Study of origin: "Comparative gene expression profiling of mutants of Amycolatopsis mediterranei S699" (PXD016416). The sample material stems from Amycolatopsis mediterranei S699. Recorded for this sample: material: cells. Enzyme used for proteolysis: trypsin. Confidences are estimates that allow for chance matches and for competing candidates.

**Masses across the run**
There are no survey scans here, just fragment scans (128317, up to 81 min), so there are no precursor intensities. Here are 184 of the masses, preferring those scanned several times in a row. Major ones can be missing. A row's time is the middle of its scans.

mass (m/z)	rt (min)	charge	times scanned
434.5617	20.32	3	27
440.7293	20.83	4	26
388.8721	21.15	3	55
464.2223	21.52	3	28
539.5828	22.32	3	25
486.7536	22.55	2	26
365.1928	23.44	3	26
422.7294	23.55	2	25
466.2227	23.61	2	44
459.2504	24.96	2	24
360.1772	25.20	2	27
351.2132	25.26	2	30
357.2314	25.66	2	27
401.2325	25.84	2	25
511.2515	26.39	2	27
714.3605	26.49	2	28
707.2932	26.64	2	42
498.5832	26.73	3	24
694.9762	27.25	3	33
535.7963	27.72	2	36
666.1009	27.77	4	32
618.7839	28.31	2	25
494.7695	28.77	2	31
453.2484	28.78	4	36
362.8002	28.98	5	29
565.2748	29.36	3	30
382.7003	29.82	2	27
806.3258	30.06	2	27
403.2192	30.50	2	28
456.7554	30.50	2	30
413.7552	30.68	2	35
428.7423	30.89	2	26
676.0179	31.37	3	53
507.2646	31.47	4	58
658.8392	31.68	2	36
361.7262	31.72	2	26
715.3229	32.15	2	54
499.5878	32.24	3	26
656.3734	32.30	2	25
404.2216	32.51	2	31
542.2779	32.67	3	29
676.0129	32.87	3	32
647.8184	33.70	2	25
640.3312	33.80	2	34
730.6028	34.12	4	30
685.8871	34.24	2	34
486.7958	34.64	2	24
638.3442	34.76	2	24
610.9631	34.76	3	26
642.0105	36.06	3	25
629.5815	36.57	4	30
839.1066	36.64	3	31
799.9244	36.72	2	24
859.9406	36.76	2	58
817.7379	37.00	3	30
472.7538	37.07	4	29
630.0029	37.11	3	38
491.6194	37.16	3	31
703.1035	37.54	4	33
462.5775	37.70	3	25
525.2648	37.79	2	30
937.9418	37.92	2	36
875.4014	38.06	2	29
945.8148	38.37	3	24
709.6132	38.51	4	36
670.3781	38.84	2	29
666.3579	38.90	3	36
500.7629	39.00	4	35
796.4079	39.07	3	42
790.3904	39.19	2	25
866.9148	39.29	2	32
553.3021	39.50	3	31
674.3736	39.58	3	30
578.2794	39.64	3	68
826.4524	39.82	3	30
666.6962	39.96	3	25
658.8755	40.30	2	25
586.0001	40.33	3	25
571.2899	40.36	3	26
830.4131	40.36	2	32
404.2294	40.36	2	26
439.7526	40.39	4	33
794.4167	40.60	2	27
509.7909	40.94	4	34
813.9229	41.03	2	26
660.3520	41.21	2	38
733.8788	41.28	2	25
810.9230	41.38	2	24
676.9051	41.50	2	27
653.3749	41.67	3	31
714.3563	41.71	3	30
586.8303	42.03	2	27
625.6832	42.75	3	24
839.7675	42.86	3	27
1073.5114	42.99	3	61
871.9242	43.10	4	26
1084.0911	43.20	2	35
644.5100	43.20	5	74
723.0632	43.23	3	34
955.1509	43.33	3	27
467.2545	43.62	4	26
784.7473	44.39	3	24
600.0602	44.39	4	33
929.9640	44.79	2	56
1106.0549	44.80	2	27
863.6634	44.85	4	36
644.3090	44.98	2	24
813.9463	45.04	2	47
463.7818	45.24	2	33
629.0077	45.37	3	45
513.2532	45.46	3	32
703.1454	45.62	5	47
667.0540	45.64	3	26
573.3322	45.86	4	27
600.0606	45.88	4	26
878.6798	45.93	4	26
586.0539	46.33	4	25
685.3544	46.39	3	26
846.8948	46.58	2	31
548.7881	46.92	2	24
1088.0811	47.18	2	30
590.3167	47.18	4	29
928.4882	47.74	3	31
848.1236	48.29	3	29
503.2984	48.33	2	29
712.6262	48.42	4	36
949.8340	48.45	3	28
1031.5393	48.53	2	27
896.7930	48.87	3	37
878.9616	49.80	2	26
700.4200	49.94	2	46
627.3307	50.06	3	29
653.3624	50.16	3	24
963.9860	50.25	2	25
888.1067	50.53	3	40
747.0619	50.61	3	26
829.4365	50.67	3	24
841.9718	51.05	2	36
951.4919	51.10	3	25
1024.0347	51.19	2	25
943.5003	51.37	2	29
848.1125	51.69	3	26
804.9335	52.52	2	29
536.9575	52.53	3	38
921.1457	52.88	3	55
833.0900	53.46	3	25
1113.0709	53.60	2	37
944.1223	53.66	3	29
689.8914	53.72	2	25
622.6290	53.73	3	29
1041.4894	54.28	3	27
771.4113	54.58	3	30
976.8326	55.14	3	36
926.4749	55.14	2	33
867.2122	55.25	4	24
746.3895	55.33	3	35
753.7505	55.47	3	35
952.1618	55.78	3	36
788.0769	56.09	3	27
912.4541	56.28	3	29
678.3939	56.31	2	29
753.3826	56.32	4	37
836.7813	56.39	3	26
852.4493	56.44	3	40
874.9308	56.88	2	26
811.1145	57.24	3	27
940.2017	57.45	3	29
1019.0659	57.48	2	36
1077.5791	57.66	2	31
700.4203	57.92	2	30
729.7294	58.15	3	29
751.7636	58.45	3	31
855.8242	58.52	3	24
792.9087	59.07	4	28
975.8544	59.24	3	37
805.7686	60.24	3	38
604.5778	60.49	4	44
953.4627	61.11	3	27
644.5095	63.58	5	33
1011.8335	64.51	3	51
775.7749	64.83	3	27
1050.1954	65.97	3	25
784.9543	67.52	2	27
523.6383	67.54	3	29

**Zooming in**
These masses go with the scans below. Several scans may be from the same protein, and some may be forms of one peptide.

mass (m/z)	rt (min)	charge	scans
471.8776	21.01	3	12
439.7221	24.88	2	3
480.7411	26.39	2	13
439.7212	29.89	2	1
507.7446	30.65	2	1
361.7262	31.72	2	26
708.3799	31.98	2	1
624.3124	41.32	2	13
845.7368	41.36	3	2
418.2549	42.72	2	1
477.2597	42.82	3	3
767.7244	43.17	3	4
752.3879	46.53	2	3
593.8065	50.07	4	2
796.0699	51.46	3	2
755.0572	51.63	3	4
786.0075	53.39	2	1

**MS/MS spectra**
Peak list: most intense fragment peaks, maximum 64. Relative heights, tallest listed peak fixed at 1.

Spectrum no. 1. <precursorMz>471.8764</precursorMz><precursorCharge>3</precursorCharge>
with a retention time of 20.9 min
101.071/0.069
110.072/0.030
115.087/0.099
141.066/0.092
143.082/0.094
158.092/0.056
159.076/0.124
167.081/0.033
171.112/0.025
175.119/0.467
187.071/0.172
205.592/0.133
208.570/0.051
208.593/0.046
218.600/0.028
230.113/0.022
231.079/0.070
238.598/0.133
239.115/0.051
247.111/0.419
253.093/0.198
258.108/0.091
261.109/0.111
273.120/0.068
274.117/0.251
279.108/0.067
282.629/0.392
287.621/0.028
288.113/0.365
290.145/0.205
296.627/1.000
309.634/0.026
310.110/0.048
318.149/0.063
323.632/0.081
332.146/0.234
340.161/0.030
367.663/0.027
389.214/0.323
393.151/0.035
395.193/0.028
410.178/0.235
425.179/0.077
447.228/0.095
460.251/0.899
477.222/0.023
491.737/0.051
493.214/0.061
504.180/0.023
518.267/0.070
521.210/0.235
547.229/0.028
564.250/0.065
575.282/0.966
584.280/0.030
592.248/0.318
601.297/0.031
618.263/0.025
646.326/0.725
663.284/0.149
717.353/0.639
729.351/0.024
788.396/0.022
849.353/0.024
Labelled peaks: no assignments
Likeliest peptide: unidentified

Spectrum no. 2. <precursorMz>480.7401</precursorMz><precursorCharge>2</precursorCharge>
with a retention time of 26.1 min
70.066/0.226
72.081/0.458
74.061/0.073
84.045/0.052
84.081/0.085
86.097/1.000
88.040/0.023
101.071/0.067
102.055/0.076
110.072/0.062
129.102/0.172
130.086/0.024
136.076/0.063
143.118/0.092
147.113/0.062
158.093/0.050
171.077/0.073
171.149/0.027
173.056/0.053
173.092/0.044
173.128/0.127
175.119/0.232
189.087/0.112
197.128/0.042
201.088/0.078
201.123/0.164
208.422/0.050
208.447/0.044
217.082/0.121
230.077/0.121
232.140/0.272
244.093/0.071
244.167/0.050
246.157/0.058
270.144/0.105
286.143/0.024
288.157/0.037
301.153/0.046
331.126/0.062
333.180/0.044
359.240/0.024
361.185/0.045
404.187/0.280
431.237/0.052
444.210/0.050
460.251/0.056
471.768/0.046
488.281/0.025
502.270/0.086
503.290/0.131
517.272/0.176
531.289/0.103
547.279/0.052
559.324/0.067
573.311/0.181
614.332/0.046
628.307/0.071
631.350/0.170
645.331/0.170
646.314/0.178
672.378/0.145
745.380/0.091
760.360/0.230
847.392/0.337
Labelled peaks: [(175.119, "y1 +R"), (232.140, "y2 +G"), (404.187, "y4 +GD"), (517.272, "y5 +I"), (645.331, "y6 +Q"), (760.360, "y7 +D"), (847.392, "y8 +S"), (201.123, "b2 +IS"), (444.210, "b4 +DQ"), (158.093, "y1-NH3"), (628.307, "y6-NH3"), (173.128, "a2"), (288.157, "a3"), (173.056, "internal-GD"), (230.077, "internal-GDG"), (244.093, "internal-DQ"), (331.126, "internal-SDQ"), (84.045, "imm Q-NH3"), (86.097, "imm L/I"), (88.040, "imm D"), (101.071, "imm Q")]
Likeliest peptide: ISDQIGDGR
Conf.: 0.99
Likely also present: TDVDAVADR [z=2] - b2 217.082, y3 361.185, y4 460.251, y5 531.289, y6 646.314, y7 745.380

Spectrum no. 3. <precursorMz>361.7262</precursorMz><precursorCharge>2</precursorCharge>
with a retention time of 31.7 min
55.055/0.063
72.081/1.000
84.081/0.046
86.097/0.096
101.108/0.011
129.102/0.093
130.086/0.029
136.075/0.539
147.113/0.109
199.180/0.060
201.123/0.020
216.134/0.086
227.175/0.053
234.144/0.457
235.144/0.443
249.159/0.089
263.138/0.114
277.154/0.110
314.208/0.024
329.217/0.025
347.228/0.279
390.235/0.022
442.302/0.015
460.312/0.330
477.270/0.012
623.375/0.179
Labelled peaks: no assignments
Likeliest peptide: unassigned

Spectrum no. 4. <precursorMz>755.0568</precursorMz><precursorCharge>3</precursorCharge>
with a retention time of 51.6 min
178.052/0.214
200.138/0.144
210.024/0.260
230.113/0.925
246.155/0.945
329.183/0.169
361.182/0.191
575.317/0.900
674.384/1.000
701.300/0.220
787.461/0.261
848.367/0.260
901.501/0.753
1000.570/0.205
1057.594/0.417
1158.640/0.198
Labelled peaks: [(246.155, "y2 +AR"), (361.182, "y3 +D"), (575.317, "y5 +TI"), (674.384, "y6 +V"), (787.461, "y7 +L"), (901.501, "y8 +N"), (1000.570, "y9 +V"), (1057.594, "y10 +G"), (1158.640, "y11 +T"), (230.113, "b2 +TQ"), (329.183, "b3 +V"), (701.300, "b6 +EQD"), (848.367, "b7 +F")]
Likeliest peptide: TQVEQDFVSATGVNLVTIDAR
Conf.: 0.99

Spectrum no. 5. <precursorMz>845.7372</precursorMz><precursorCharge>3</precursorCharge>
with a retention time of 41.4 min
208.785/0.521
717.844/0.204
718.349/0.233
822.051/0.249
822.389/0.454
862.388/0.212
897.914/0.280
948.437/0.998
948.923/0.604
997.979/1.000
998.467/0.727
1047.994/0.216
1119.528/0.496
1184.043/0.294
Labelled peaks: [(717.844, "y13²⁺"), (862.388, "y16²⁺ +SSD"), (897.914, "y17²⁺ +A"), (948.437, "y18²⁺ +T"), (997.979, "y19²⁺ +V"), (1119.528, "y22²⁺ +GSV"), (1184.043, "y23²⁺ +E"), (822.051, "y24³⁺ +P"), (718.349, "y13²⁺+i"), (822.389, "y24³⁺+i")]
Likeliest peptide: APEGSVVTASSDGAEVAGFEDVERR
Conf.: 0.90

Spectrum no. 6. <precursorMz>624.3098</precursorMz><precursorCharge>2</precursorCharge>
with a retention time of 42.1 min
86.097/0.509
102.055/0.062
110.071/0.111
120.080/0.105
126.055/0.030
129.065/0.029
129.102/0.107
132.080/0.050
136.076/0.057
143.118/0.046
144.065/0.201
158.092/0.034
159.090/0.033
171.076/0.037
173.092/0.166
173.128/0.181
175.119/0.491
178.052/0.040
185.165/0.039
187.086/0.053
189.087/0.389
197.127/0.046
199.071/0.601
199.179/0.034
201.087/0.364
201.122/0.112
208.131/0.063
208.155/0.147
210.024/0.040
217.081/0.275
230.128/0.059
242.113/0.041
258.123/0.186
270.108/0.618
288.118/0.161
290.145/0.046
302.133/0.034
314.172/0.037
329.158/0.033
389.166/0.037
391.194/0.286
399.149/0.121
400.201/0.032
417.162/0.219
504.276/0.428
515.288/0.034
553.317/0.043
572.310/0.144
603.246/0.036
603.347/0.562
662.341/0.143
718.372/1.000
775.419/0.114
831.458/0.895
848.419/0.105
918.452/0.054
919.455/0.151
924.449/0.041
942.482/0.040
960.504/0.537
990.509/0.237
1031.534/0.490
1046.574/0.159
Labelled peaks: [(175.119, "y1 +R"), (290.145, "y2 +D"), (391.194, "y3 +T"), (504.276, "y4 +L"), (603.347, "y5 +V"), (718.372, "y6 +D"), (831.458, "y7 +L"), (960.504, "y8 +E"), (1031.534, "y9 +A"), (217.081, "b2 +DT"), (288.118, "b3 +A"), (417.162, "b4 +E"), (158.092, "y1-NH3"), (942.482, "y8-H2O"), (199.071, "b2-H2O"), (270.108, "b3-H2O"), (399.149, "b4-H2O"), (189.087, "a2"), (389.166, "a4"), (173.092, "internal-TA"), (201.087, "internal-AE"), (302.133, "internal-TAE"), (314.172, "internal-AEL"), (86.097, "imm L/I"), (102.055, "imm E")]
Likeliest peptide: DTAELDVLTDR
Conf.: 0.99

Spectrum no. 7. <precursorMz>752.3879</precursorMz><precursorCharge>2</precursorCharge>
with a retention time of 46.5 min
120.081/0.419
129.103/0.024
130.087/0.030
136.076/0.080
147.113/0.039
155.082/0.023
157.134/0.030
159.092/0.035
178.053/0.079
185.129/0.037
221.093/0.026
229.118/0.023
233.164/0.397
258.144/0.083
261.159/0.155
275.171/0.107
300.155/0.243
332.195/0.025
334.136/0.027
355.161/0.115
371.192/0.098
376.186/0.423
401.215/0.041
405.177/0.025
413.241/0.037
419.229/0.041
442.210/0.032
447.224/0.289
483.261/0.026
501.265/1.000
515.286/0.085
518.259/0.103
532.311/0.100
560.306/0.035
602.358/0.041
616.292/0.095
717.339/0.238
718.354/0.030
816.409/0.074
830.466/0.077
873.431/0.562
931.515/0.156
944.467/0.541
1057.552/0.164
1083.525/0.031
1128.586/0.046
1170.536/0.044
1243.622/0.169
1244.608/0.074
Labelled peaks: [(147.113, "y1 +K"), (275.171, "y2 +Q"), (501.265, "y4 +PE"), (616.292, "y5 +D"), (717.339, "y6 +T"), (816.409, "y7 +V"), (873.431, "y8 +G"), (944.467, "y9 +A"), (1057.552, "y10 +L"), (1128.586, "y11 +A"), (1243.622, "y12 +D"), (261.159, "b2 +FL"), (376.186, "b3 +D"), (447.224, "b4 +A"), (560.306, "b5 +L"), (129.103, "y1-H2O"), (130.087, "y1-NH3"), (258.144, "y2-NH3"), (483.261, "y4-H2O"), (233.164, "a2"), (419.229, "a4"), (532.311, "a5"), (157.134, "internal-AL-CO"), (185.129, "internal-AL"), (229.118, "internal-LD"), (300.155, "internal-LDA"), (355.161, "internal-PEQ"), (371.192, "internal-DALA"), (413.241, "internal-LDAL"), (120.081, "imm F")]
Likeliest peptide: FLDALAGVTDPEQK
Conf.: 0.99

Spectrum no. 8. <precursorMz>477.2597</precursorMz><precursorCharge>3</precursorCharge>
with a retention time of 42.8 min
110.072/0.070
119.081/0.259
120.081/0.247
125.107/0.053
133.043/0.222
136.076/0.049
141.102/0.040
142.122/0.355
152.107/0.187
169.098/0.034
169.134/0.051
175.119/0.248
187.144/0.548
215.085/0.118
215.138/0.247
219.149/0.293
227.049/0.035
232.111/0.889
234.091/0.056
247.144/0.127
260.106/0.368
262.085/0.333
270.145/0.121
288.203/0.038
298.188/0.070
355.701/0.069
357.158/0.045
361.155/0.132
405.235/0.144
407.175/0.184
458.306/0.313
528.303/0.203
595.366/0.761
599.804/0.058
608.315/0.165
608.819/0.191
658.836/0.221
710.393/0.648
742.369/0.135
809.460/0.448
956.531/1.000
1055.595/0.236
Labelled peaks: [(175.119, "y1 +R"), (288.203, "y2 +L"), (458.306, "y4 +GL"), (595.366, "y5 +H"), (298.188, "y5²⁺"), (710.393, "y6 +D"), (355.701, "y6²⁺"), (809.460, "y7 +V"), (405.235, "y7²⁺"), (956.531, "y8 +F"), (1055.595, "y9 +V"), (528.303, "y9²⁺"), (608.315, "y10²⁺ +C(+57.02)"), (658.836, "y11²⁺ +T"), (215.138, "b2 +LT"), (599.804, "y10-NH3²⁺"), (357.158, "b3-H2O"), (187.144, "a2"), (219.149, "internal-VF-CO"), (232.111, "internal-C(+57.02)V-CO"), (234.091, "internal-TC(+57.02)-CO"), (247.144, "internal-VF"), (260.106, "internal-C(+57.02)V"), (262.085, "internal-TC(+57.02)"), (361.155, "internal-TC(+57.02)V"), (407.175, "internal-C(+57.02)VF"), (110.072, "imm H"), (120.081, "imm F"), (133.043, "imm C(cam)"), (608.819, "y10²⁺+i")]
Likeliest peptide: LTC(+57.02)VFVDHGLLR
Conf.: 0.99

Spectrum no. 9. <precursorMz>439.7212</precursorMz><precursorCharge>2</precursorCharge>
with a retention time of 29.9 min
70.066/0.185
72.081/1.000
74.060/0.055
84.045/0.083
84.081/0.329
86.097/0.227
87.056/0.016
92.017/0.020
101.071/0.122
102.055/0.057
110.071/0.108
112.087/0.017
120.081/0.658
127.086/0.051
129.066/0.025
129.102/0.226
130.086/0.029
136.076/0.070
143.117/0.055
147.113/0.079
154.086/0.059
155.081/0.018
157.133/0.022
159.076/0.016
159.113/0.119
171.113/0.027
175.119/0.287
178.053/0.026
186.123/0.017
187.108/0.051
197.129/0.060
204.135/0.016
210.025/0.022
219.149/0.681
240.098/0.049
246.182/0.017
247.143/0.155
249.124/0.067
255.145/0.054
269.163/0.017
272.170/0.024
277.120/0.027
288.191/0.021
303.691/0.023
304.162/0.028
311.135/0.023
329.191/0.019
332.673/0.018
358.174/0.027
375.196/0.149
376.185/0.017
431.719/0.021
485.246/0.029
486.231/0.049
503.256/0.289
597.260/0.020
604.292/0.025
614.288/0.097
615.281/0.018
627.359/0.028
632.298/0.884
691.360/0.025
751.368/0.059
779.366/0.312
Labelled peaks: [(175.119, "y1 +R"), (304.162, "y2 +E"), (375.196, "y3 +A"), (503.256, "y4 +Q"), (632.298, "y5 +E"), (779.366, "y6 +F"), (247.143, "b2 +VF"), (376.185, "b3 +E"), (485.246, "y4-H2O"), (614.288, "y5-H2O"), (358.174, "b3-H2O"), (486.231, "b4-H2O"), (219.149, "a2"), (249.124, "internal-FE-CO"), (277.120, "internal-FE"), (72.081, "imm V"), (84.045, "imm E-H2O"), (101.071, "imm Q"), (102.055, "imm E"), (112.087, "imm R-NH3"), (120.081, "imm F")]
Likeliest peptide: VFEQAER
Conf.: 0.99

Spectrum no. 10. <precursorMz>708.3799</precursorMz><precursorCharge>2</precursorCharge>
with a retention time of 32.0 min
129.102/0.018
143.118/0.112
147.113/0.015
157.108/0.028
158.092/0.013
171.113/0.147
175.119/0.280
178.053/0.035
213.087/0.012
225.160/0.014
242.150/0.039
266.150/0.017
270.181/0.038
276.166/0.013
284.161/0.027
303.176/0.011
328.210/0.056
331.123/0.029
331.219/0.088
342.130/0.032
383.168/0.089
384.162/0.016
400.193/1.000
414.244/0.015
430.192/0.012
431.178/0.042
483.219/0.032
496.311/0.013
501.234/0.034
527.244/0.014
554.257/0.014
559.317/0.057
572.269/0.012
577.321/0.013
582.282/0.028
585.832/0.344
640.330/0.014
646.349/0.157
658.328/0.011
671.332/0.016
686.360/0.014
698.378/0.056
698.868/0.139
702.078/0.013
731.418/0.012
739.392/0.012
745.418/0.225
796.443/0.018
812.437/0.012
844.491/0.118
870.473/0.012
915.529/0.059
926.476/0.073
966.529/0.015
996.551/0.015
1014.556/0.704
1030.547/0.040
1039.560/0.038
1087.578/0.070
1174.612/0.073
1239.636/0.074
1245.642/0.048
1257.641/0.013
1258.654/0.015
Labelled peaks: [(175.119, "y1 +R"), (276.166, "y2 +T"), (559.317, "y5 +PSV"), (646.349, "y6 +S"), (745.418, "y7 +V"), (844.491, "y8 +V"), (915.529, "y9 +A"), (1030.547, "y10 +D"), (1087.578, "y11 +G"), (1174.612, "y12 +S"), (1245.642, "y13 +A"), (171.113, "b2 +AV"), (242.150, "b3 +A"), (501.234, "b6 +SGD"), (572.269, "b7 +A"), (671.332, "b8 +V"), (157.108, "y1-H2O"), (158.092, "y1-NH3"), (483.219, "b6-H2O"), (554.257, "b7-H2O"), (143.118, "a2"), (266.150, "internal-VSP-H2O"), (270.181, "internal-AVV"), (284.161, "internal-VSP"), (331.123, "internal-ASGD")]
Likeliest peptide: AVASGDAVVSPSVTR
Conf.: 0.99
Likely also present: RAGDPSVLVAASDR [z=2] - b4 400.193, b10 966.529, y10 1014.556, b13 1239.636, y13 1257.641

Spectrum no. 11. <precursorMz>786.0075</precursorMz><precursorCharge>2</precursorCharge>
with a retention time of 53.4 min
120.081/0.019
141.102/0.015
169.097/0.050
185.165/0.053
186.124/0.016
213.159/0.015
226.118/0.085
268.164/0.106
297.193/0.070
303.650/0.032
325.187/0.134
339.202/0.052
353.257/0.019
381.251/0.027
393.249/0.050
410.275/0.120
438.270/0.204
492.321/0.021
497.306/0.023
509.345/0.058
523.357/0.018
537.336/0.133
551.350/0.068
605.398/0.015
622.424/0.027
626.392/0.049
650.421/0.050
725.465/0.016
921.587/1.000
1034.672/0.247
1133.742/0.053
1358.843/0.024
Labelled peaks: [(626.392, "y6"), (725.465, "y7 +V"), (921.587, "y9 +PV"), (1034.672, "y10 +I"), (1133.742, "y11 +V"), (1358.843, "y14 +GPA"), (213.159, "b2 +VL"), (438.270, "b5 +GPA"), (537.336, "b6 +V"), (650.421, "b7 +I"), (185.165, "a2"), (410.275, "a5"), (509.345, "a6"), (622.424, "a7"), (141.102, "internal-PA-CO"), (169.097, "internal-PA"), (226.118, "internal-GPA"), (268.164, "internal-LGP"), (325.187, "internal-GPAV"), (339.202, "internal-LGPA"), (381.251, "internal-PAVI")]
Likeliest peptide: VLGPAVIPVVAPLAVR
Conf.: 0.90

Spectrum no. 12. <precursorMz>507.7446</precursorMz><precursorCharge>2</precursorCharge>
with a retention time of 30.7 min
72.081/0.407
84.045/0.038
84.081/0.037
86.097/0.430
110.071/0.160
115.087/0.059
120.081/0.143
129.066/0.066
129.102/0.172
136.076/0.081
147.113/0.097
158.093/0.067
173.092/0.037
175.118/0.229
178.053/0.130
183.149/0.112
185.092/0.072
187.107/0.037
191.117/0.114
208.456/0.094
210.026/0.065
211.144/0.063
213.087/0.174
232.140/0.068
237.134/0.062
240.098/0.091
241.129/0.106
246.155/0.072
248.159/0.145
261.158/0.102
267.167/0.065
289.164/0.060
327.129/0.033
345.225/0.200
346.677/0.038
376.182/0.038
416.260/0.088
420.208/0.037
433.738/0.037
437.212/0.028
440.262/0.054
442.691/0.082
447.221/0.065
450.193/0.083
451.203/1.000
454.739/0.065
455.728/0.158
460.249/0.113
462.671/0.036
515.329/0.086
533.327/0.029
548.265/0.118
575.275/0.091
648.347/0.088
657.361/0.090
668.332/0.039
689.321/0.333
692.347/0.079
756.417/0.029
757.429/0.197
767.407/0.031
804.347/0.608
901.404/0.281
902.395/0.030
Labelled peaks: [(175.118, "y1 +R"), (246.155, "y2 +A"), (345.225, "y3 +V"), (460.249, "y4 +D"), (575.275, "y5 +D"), (689.321, "y6 +N"), (804.347, "y7 +D"), (901.404, "y8 +P"), (451.203, "y8²⁺"), (211.144, "b2 +LP"), (158.093, "y1-NH3"), (442.691, "y8-NH3²⁺"), (183.149, "a2"), (185.092, "internal-PD-CO"), (213.087, "internal-PD"), (327.129, "internal-PDN"), (72.081, "imm V"), (86.097, "imm L/I")]
Likeliest peptide: LPDNDDVAR
Conf.: 0.99

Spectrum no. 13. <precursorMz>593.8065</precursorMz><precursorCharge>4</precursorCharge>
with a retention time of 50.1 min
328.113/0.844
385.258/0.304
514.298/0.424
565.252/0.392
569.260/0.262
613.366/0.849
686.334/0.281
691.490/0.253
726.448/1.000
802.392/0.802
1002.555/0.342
Labelled peaks: [(385.258, "y3 +PLR"), (514.298, "y4 +E"), (613.366, "y5 +V"), (726.448, "y6 +L"), (1002.555, "y8 +FE"), (802.392, "b8"), (565.252, "b11²⁺ +PDD"), (328.113, "internal-PDD")]
Likeliest peptide: SHHNVGGLPDDLQFELVEPLR
Conf.: 0.90

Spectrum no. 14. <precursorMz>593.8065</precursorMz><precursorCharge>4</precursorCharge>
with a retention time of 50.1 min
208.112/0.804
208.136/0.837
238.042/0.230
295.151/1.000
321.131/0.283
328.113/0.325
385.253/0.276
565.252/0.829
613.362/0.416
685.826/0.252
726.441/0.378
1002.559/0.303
Same precursor as scan 13 and at about the same time. The peaks in common include that scan's b11²⁺, y3, y5, y6 and y8.
Labelled peaks: [(385.253, "y3 +PLR"), (613.362, "y5 +VE"), (726.441, "y6 +L"), (1002.559, "y8 +FE"), (565.252, "b11²⁺"), (685.826, "b13²⁺ +LQ"), (328.113, "internal-PDD")]
Likeliest peptide: SHHNVGGLPDDLQFELVEPLR
Conf.: 0.90

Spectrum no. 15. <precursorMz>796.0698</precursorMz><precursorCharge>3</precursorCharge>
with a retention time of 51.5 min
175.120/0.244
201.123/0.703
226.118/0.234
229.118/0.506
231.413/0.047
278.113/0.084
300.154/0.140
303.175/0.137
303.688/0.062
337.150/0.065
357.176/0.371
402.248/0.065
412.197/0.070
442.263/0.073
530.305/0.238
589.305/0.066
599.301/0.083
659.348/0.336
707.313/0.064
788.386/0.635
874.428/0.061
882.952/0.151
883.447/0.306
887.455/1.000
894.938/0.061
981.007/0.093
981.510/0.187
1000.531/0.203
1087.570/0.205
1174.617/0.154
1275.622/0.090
Labelled peaks: [(175.120, "y1 +R"), (303.175, "y2 +Q"), (402.248, "y3 +V"), (530.305, "y4 +Q"), (659.348, "y5 +E"), (788.386, "y6 +E"), (887.455, "y7 +V"), (1000.531, "y8 +I"), (1087.570, "y9 +S"), (1174.617, "y10 +S"), (229.118, "b2 +DI"), (300.154, "b3 +A"), (357.176, "b4 +G"), (599.301, "b6 +IE"), (201.123, "a2"), (226.118, "internal-PQ"), (412.197, "internal-PQW")]
Likeliest peptide: DIAGIEPQWTTSSIVEEQVQR
Conf.: 0.99

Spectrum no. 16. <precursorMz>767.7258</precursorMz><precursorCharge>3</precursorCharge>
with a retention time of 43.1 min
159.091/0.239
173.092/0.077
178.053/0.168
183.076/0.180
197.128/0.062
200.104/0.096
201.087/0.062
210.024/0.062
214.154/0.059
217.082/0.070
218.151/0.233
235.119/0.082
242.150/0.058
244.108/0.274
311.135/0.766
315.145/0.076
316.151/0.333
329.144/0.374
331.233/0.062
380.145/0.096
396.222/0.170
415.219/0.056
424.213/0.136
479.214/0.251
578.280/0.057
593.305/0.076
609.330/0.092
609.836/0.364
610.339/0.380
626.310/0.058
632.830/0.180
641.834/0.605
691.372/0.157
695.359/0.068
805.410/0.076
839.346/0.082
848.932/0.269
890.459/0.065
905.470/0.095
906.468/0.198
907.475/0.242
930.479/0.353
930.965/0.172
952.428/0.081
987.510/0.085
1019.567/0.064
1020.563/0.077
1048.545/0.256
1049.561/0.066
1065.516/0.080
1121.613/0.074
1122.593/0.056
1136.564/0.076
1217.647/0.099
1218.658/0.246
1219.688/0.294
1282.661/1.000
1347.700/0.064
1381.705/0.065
Labelled peaks: [(218.151, "y2 +AK"), (331.233, "y3 +L"), (1048.545, "y10"), (593.305, "y11²⁺ +H"), (1282.661, "y12 +P"), (641.834, "y12²⁺"), (1381.705, "y13 +V"), (691.372, "y13²⁺"), (805.410, "y15²⁺ +EV"), (848.932, "y16²⁺ +S"), (930.479, "y17²⁺ +Y"), (201.087, "b2 +EA"), (329.144, "b3 +Q"), (632.830, "y12-H2O²⁺"), (183.076, "b2-H2O"), (311.135, "b3-H2O"), (424.213, "b4-H2O"), (173.092, "a2"), (197.128, "internal-VP"), (200.104, "internal-AQ"), (214.154, "internal-QI-CO"), (217.082, "internal-SE"), (235.119, "internal-PH"), (242.150, "internal-QI"), (316.151, "internal-SEV"), (380.145, "internal-YSE"), (415.219, "internal-SEVV"), (479.214, "internal-YSEV")]
Likeliest peptide: EAQIYSEVVPHSASTEEILAK
Conf.: 0.99

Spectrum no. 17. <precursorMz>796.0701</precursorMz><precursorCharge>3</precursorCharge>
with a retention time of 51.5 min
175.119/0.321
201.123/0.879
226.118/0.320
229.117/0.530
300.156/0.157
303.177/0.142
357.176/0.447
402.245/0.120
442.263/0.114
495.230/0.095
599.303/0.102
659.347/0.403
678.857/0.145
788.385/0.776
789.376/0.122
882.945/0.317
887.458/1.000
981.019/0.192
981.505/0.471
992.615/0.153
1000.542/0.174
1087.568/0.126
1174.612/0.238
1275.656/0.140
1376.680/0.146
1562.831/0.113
The same precursor as scan 15 and at about the same time. Recurring here: that scan's y2, y3, y5, y6, y7, y8, y9 and y10.
Labelled peaks: [(175.119, "y1 +R"), (303.177, "y2 +Q"), (402.245, "y3 +V"), (659.347, "y5 +EQ"), (788.385, "y6 +E"), (887.458, "y7 +V"), (1000.542, "y8 +I"), (1087.568, "y9 +S"), (1174.612, "y10 +S"), (1275.656, "y11 +T"), (1376.680, "y12 +T"), (229.117, "b2 +DI"), (300.156, "b3 +A"), (357.176, "b4 +G"), (599.303, "b6 +IE"), (201.123, "a2"), (226.118, "internal-PQ")]
Likeliest peptide: DIAGIEPQWTTSSIVEEQVQR
Conf.: 0.99

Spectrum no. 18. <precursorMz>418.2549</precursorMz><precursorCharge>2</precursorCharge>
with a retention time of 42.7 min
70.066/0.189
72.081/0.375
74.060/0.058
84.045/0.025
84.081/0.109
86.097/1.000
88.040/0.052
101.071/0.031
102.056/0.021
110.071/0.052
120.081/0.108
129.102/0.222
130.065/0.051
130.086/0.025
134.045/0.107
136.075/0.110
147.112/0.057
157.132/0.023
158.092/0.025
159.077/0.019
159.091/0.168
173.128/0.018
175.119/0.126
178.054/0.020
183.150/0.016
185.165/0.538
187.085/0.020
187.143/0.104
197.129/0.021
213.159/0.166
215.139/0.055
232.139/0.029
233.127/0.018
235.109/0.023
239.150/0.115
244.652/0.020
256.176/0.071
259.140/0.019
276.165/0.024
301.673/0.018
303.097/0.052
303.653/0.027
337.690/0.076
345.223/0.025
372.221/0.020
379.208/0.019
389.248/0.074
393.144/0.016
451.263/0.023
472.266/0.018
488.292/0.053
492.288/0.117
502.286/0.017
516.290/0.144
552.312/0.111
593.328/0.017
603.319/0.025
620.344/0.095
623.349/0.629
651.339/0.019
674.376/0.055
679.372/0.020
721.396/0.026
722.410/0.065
Labelled peaks: [(175.119, "y1 +R"), (276.165, "y2 +T"), (389.248, "y3 +L"), (552.312, "y4 +Y"), (623.349, "y5 +A"), (722.410, "y6 +V"), (213.159, "b2 +LV"), (158.092, "y1-NH3"), (259.140, "y2-NH3"), (372.221, "y3-NH3"), (185.165, "a2"), (187.143, "internal-LT-CO"), (197.129, "internal-LT-H2O"), (215.139, "internal-LT"), (72.081, "imm V"), (74.060, "imm T"), (86.097, "imm L/I"), (136.075, "imm Y")]
Likeliest peptide: LVAYLTR
Conf.: 0.99

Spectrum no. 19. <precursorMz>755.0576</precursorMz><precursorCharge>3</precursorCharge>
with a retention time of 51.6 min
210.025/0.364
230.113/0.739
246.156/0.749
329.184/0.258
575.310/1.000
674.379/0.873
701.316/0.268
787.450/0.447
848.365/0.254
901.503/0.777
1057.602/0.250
The same precursor as scan 4 and at about the same time. Shared peaks include that scan's b3, b6, b7, y2, y5, y6, y8 and y10.
Labelled peaks: [(246.156, "y2 +AR"), (575.310, "y5 +TID"), (674.379, "y6 +V"), (901.503, "y8 +NL"), (1057.602, "y10 +GV"), (230.113, "b2 +TQ"), (329.184, "b3 +V"), (701.316, "b6 +EQD"), (848.365, "b7 +F")]
Likeliest peptide: TQVEQDFVSATGVNLVTIDAR
Conf.: 0.90

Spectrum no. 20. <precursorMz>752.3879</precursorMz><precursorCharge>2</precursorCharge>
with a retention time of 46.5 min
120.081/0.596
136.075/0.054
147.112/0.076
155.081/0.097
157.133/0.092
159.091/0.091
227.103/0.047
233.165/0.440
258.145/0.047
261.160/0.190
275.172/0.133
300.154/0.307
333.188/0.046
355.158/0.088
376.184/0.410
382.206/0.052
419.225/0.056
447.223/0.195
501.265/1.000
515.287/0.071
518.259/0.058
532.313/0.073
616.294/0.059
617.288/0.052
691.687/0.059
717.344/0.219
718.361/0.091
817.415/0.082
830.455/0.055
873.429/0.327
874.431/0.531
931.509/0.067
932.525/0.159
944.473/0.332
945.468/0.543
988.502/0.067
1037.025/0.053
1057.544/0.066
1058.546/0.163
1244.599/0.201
The same precursor as scan 7 and at about the same time. The peaks in common include scan 7's y1, y2, y4, y5, y6, y8, y9 and y10.
Labelled peaks: [(147.112, "y1 +K"), (275.172, "y2 +Q"), (501.265, "y4 +PE"), (616.294, "y5 +D"), (717.344, "y6 +T"), (873.429, "y8 +GV"), (944.473, "y9 +A"), (1057.544, "y10 +L"), (261.160, "b2 +FL"), (376.184, "b3 +D"), (447.223, "b4 +A"), (258.145, "y2-NH3"), (233.165, "a2"), (419.225, "a4"), (227.103, "internal-PE"), (300.154, "internal-LDA"), (355.158, "internal-PEQ"), (120.081, "imm F")]
Likeliest peptide: FLDALAGVTDPEQK
Conf.: 0.99

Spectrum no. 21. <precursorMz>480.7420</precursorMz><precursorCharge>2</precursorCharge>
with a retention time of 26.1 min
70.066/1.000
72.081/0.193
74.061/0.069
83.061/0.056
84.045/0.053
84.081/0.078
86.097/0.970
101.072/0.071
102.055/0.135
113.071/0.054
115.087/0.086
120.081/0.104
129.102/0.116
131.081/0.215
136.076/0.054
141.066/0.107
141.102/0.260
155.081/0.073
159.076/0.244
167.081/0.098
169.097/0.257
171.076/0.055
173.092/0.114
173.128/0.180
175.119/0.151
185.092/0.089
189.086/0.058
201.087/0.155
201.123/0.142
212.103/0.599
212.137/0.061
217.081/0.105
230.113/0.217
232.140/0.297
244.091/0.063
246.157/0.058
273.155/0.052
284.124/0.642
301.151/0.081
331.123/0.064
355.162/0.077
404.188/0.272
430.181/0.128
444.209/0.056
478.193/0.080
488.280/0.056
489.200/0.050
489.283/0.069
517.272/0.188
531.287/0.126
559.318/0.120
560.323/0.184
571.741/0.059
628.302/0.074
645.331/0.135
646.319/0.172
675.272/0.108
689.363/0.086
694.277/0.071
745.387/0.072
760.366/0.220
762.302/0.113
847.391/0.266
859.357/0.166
Same precursor as scan 2 and at about the same time. The peaks in common include that scan's b2, b4, y1, y2, y4, y5, y6 and y8.
Labelled peaks: [(175.119, "y1 +R"), (232.140, "y2 +G"), (404.188, "y4 +GD"), (517.272, "y5 +I"), (645.331, "y6 +Q"), (847.391, "y8 +SD"), (201.123, "b2 +IS"), (444.209, "b4 +DQ"), (628.302, "y6-NH3"), (173.128, "a2"), (331.123, "internal-SDQ"), (84.045, "imm Q-NH3"), (86.097, "imm L/I"), (101.072, "imm Q")]
Likeliest peptide: ISDQIGDGR
Conf.: 0.99

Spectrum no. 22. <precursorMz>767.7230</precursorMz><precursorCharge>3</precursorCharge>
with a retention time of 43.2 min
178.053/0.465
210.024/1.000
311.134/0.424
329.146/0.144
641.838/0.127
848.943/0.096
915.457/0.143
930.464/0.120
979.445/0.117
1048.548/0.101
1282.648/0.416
The same precursor as scan 16 and at about the same time. Recurring here: scan 16's b3, y10, y12, y12²⁺, y16²⁺ and y17²⁺.
Labelled peaks: [(1048.548, "y10"), (1282.648, "y12 +PH"), (641.838, "y12²⁺"), (848.943, "y16²⁺"), (930.464, "y17²⁺ +Y"), (329.146, "b3 +EAQ"), (311.134, "b3-H2O")]
Likeliest peptide: EAQIYSEVVPHSASTEEILAK
Conf.: 0.90

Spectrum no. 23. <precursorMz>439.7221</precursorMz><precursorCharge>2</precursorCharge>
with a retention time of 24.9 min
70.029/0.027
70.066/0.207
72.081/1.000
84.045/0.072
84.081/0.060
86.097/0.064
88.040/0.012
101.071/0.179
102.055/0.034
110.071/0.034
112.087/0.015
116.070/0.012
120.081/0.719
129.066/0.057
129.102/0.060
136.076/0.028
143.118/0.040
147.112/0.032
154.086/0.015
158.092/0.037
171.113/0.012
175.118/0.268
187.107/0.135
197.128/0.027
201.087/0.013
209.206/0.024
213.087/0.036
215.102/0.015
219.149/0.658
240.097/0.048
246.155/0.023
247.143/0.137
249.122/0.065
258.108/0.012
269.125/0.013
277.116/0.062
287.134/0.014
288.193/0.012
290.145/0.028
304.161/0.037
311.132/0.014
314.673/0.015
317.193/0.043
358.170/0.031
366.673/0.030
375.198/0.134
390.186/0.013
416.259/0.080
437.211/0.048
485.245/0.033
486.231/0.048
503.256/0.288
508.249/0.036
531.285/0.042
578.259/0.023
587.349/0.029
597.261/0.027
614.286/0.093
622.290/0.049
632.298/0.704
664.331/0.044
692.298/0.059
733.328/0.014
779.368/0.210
The same precursor as scan 9, but 5 min earlier. Shared peaks include that scan's b2, y1, y2, y3, y4, y5 and y6.
Labelled peaks: [(175.118, "y1 +R"), (304.161, "y2 +E"), (375.198, "y3 +A"), (503.256, "y4 +Q"), (632.298, "y5 +E"), (779.368, "y6 +F"), (390.186, "y6²⁺"), (247.143, "b2 +VF"), (158.092, "y1-NH3"), (287.134, "y2-NH3"), (485.245, "y4-H2O"), (614.286, "y5-H2O"), (486.231, "b4-H2O"), (219.149, "a2"), (201.087, "internal-AE"), (240.097, "internal-EQ-H2O"), (249.122, "internal-FE-CO"), (258.108, "internal-EQ"), (277.116, "internal-FE"), (72.081, "imm V"), (84.045, "imm E-H2O"), (101.071, "imm Q"), (102.055, "imm E"), (112.087, "imm R-NH3"), (120.081, "imm F")]
Likeliest peptide: VFEQAER
Conf.: 0.99

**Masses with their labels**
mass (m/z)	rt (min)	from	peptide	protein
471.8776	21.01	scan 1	unassigned	-
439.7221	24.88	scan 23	VFEQAER	guaA
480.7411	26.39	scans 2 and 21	ISDQIGDGR	guaA
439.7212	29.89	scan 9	VFEQAER	guaA
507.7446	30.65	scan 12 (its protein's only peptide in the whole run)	LPDNDDVAR	Oxidoreductase (A0A9R0U628) (rests on one peptide)
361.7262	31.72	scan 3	unassigned	-
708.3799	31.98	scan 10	AVASGDAVVSPSVTR	Two-component system response regulator (A0A9R0P7V6)
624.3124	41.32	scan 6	DTAELDVLTDR	Two-component system response regulator (A0A9R0P7V6)
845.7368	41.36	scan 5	APEGSVVTASSDGAEVAGFEDVERR	guaA
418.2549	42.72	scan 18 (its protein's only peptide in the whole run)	LVAYLTR	Amino acid adenylation domain-containing protein (A0A9R0P222) (rests on one peptide)
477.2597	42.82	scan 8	LTC(+57.02)VFVDHGLLR	guaA
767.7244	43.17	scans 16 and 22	EAQIYSEVVPHSASTEEILAK	guaA
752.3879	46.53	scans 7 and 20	FLDALAGVTDPEQK	guaA
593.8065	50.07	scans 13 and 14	SHHNVGGLPDDLQFELVEPLR	guaA
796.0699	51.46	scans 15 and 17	DIAGIEPQWTTSSIVEEQVQR	guaA
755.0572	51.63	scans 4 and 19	TQVEQDFVSATGVNLVTIDAR	guaA
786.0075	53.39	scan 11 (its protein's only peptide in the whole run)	VLGPAVIPVVAPLAVR	Uncharacterized protein (A0A9R0NQ76) (rests on one peptide)

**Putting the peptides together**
- Scans 2, 4, 5, 7, 8, 9, 13, 14, 15, 16, 17, 19, 20, 21, 22 and 23: 9 peptides of GMP synthase [glutamine-hydrolyzing] (guaA, A0A9R0NRH7). These scans cover residues 27-47, 141-165, 191-220, 246-257, 262-282, 285-298, 309-315 and 349-369 of its 518 residues.
- Scans 6 and 10: 2 peptides of Two-component system response regulator (RAM_47490, A0A9R0P7V6). These scans cover residues 116-130 and 146-156 of its 218 residues.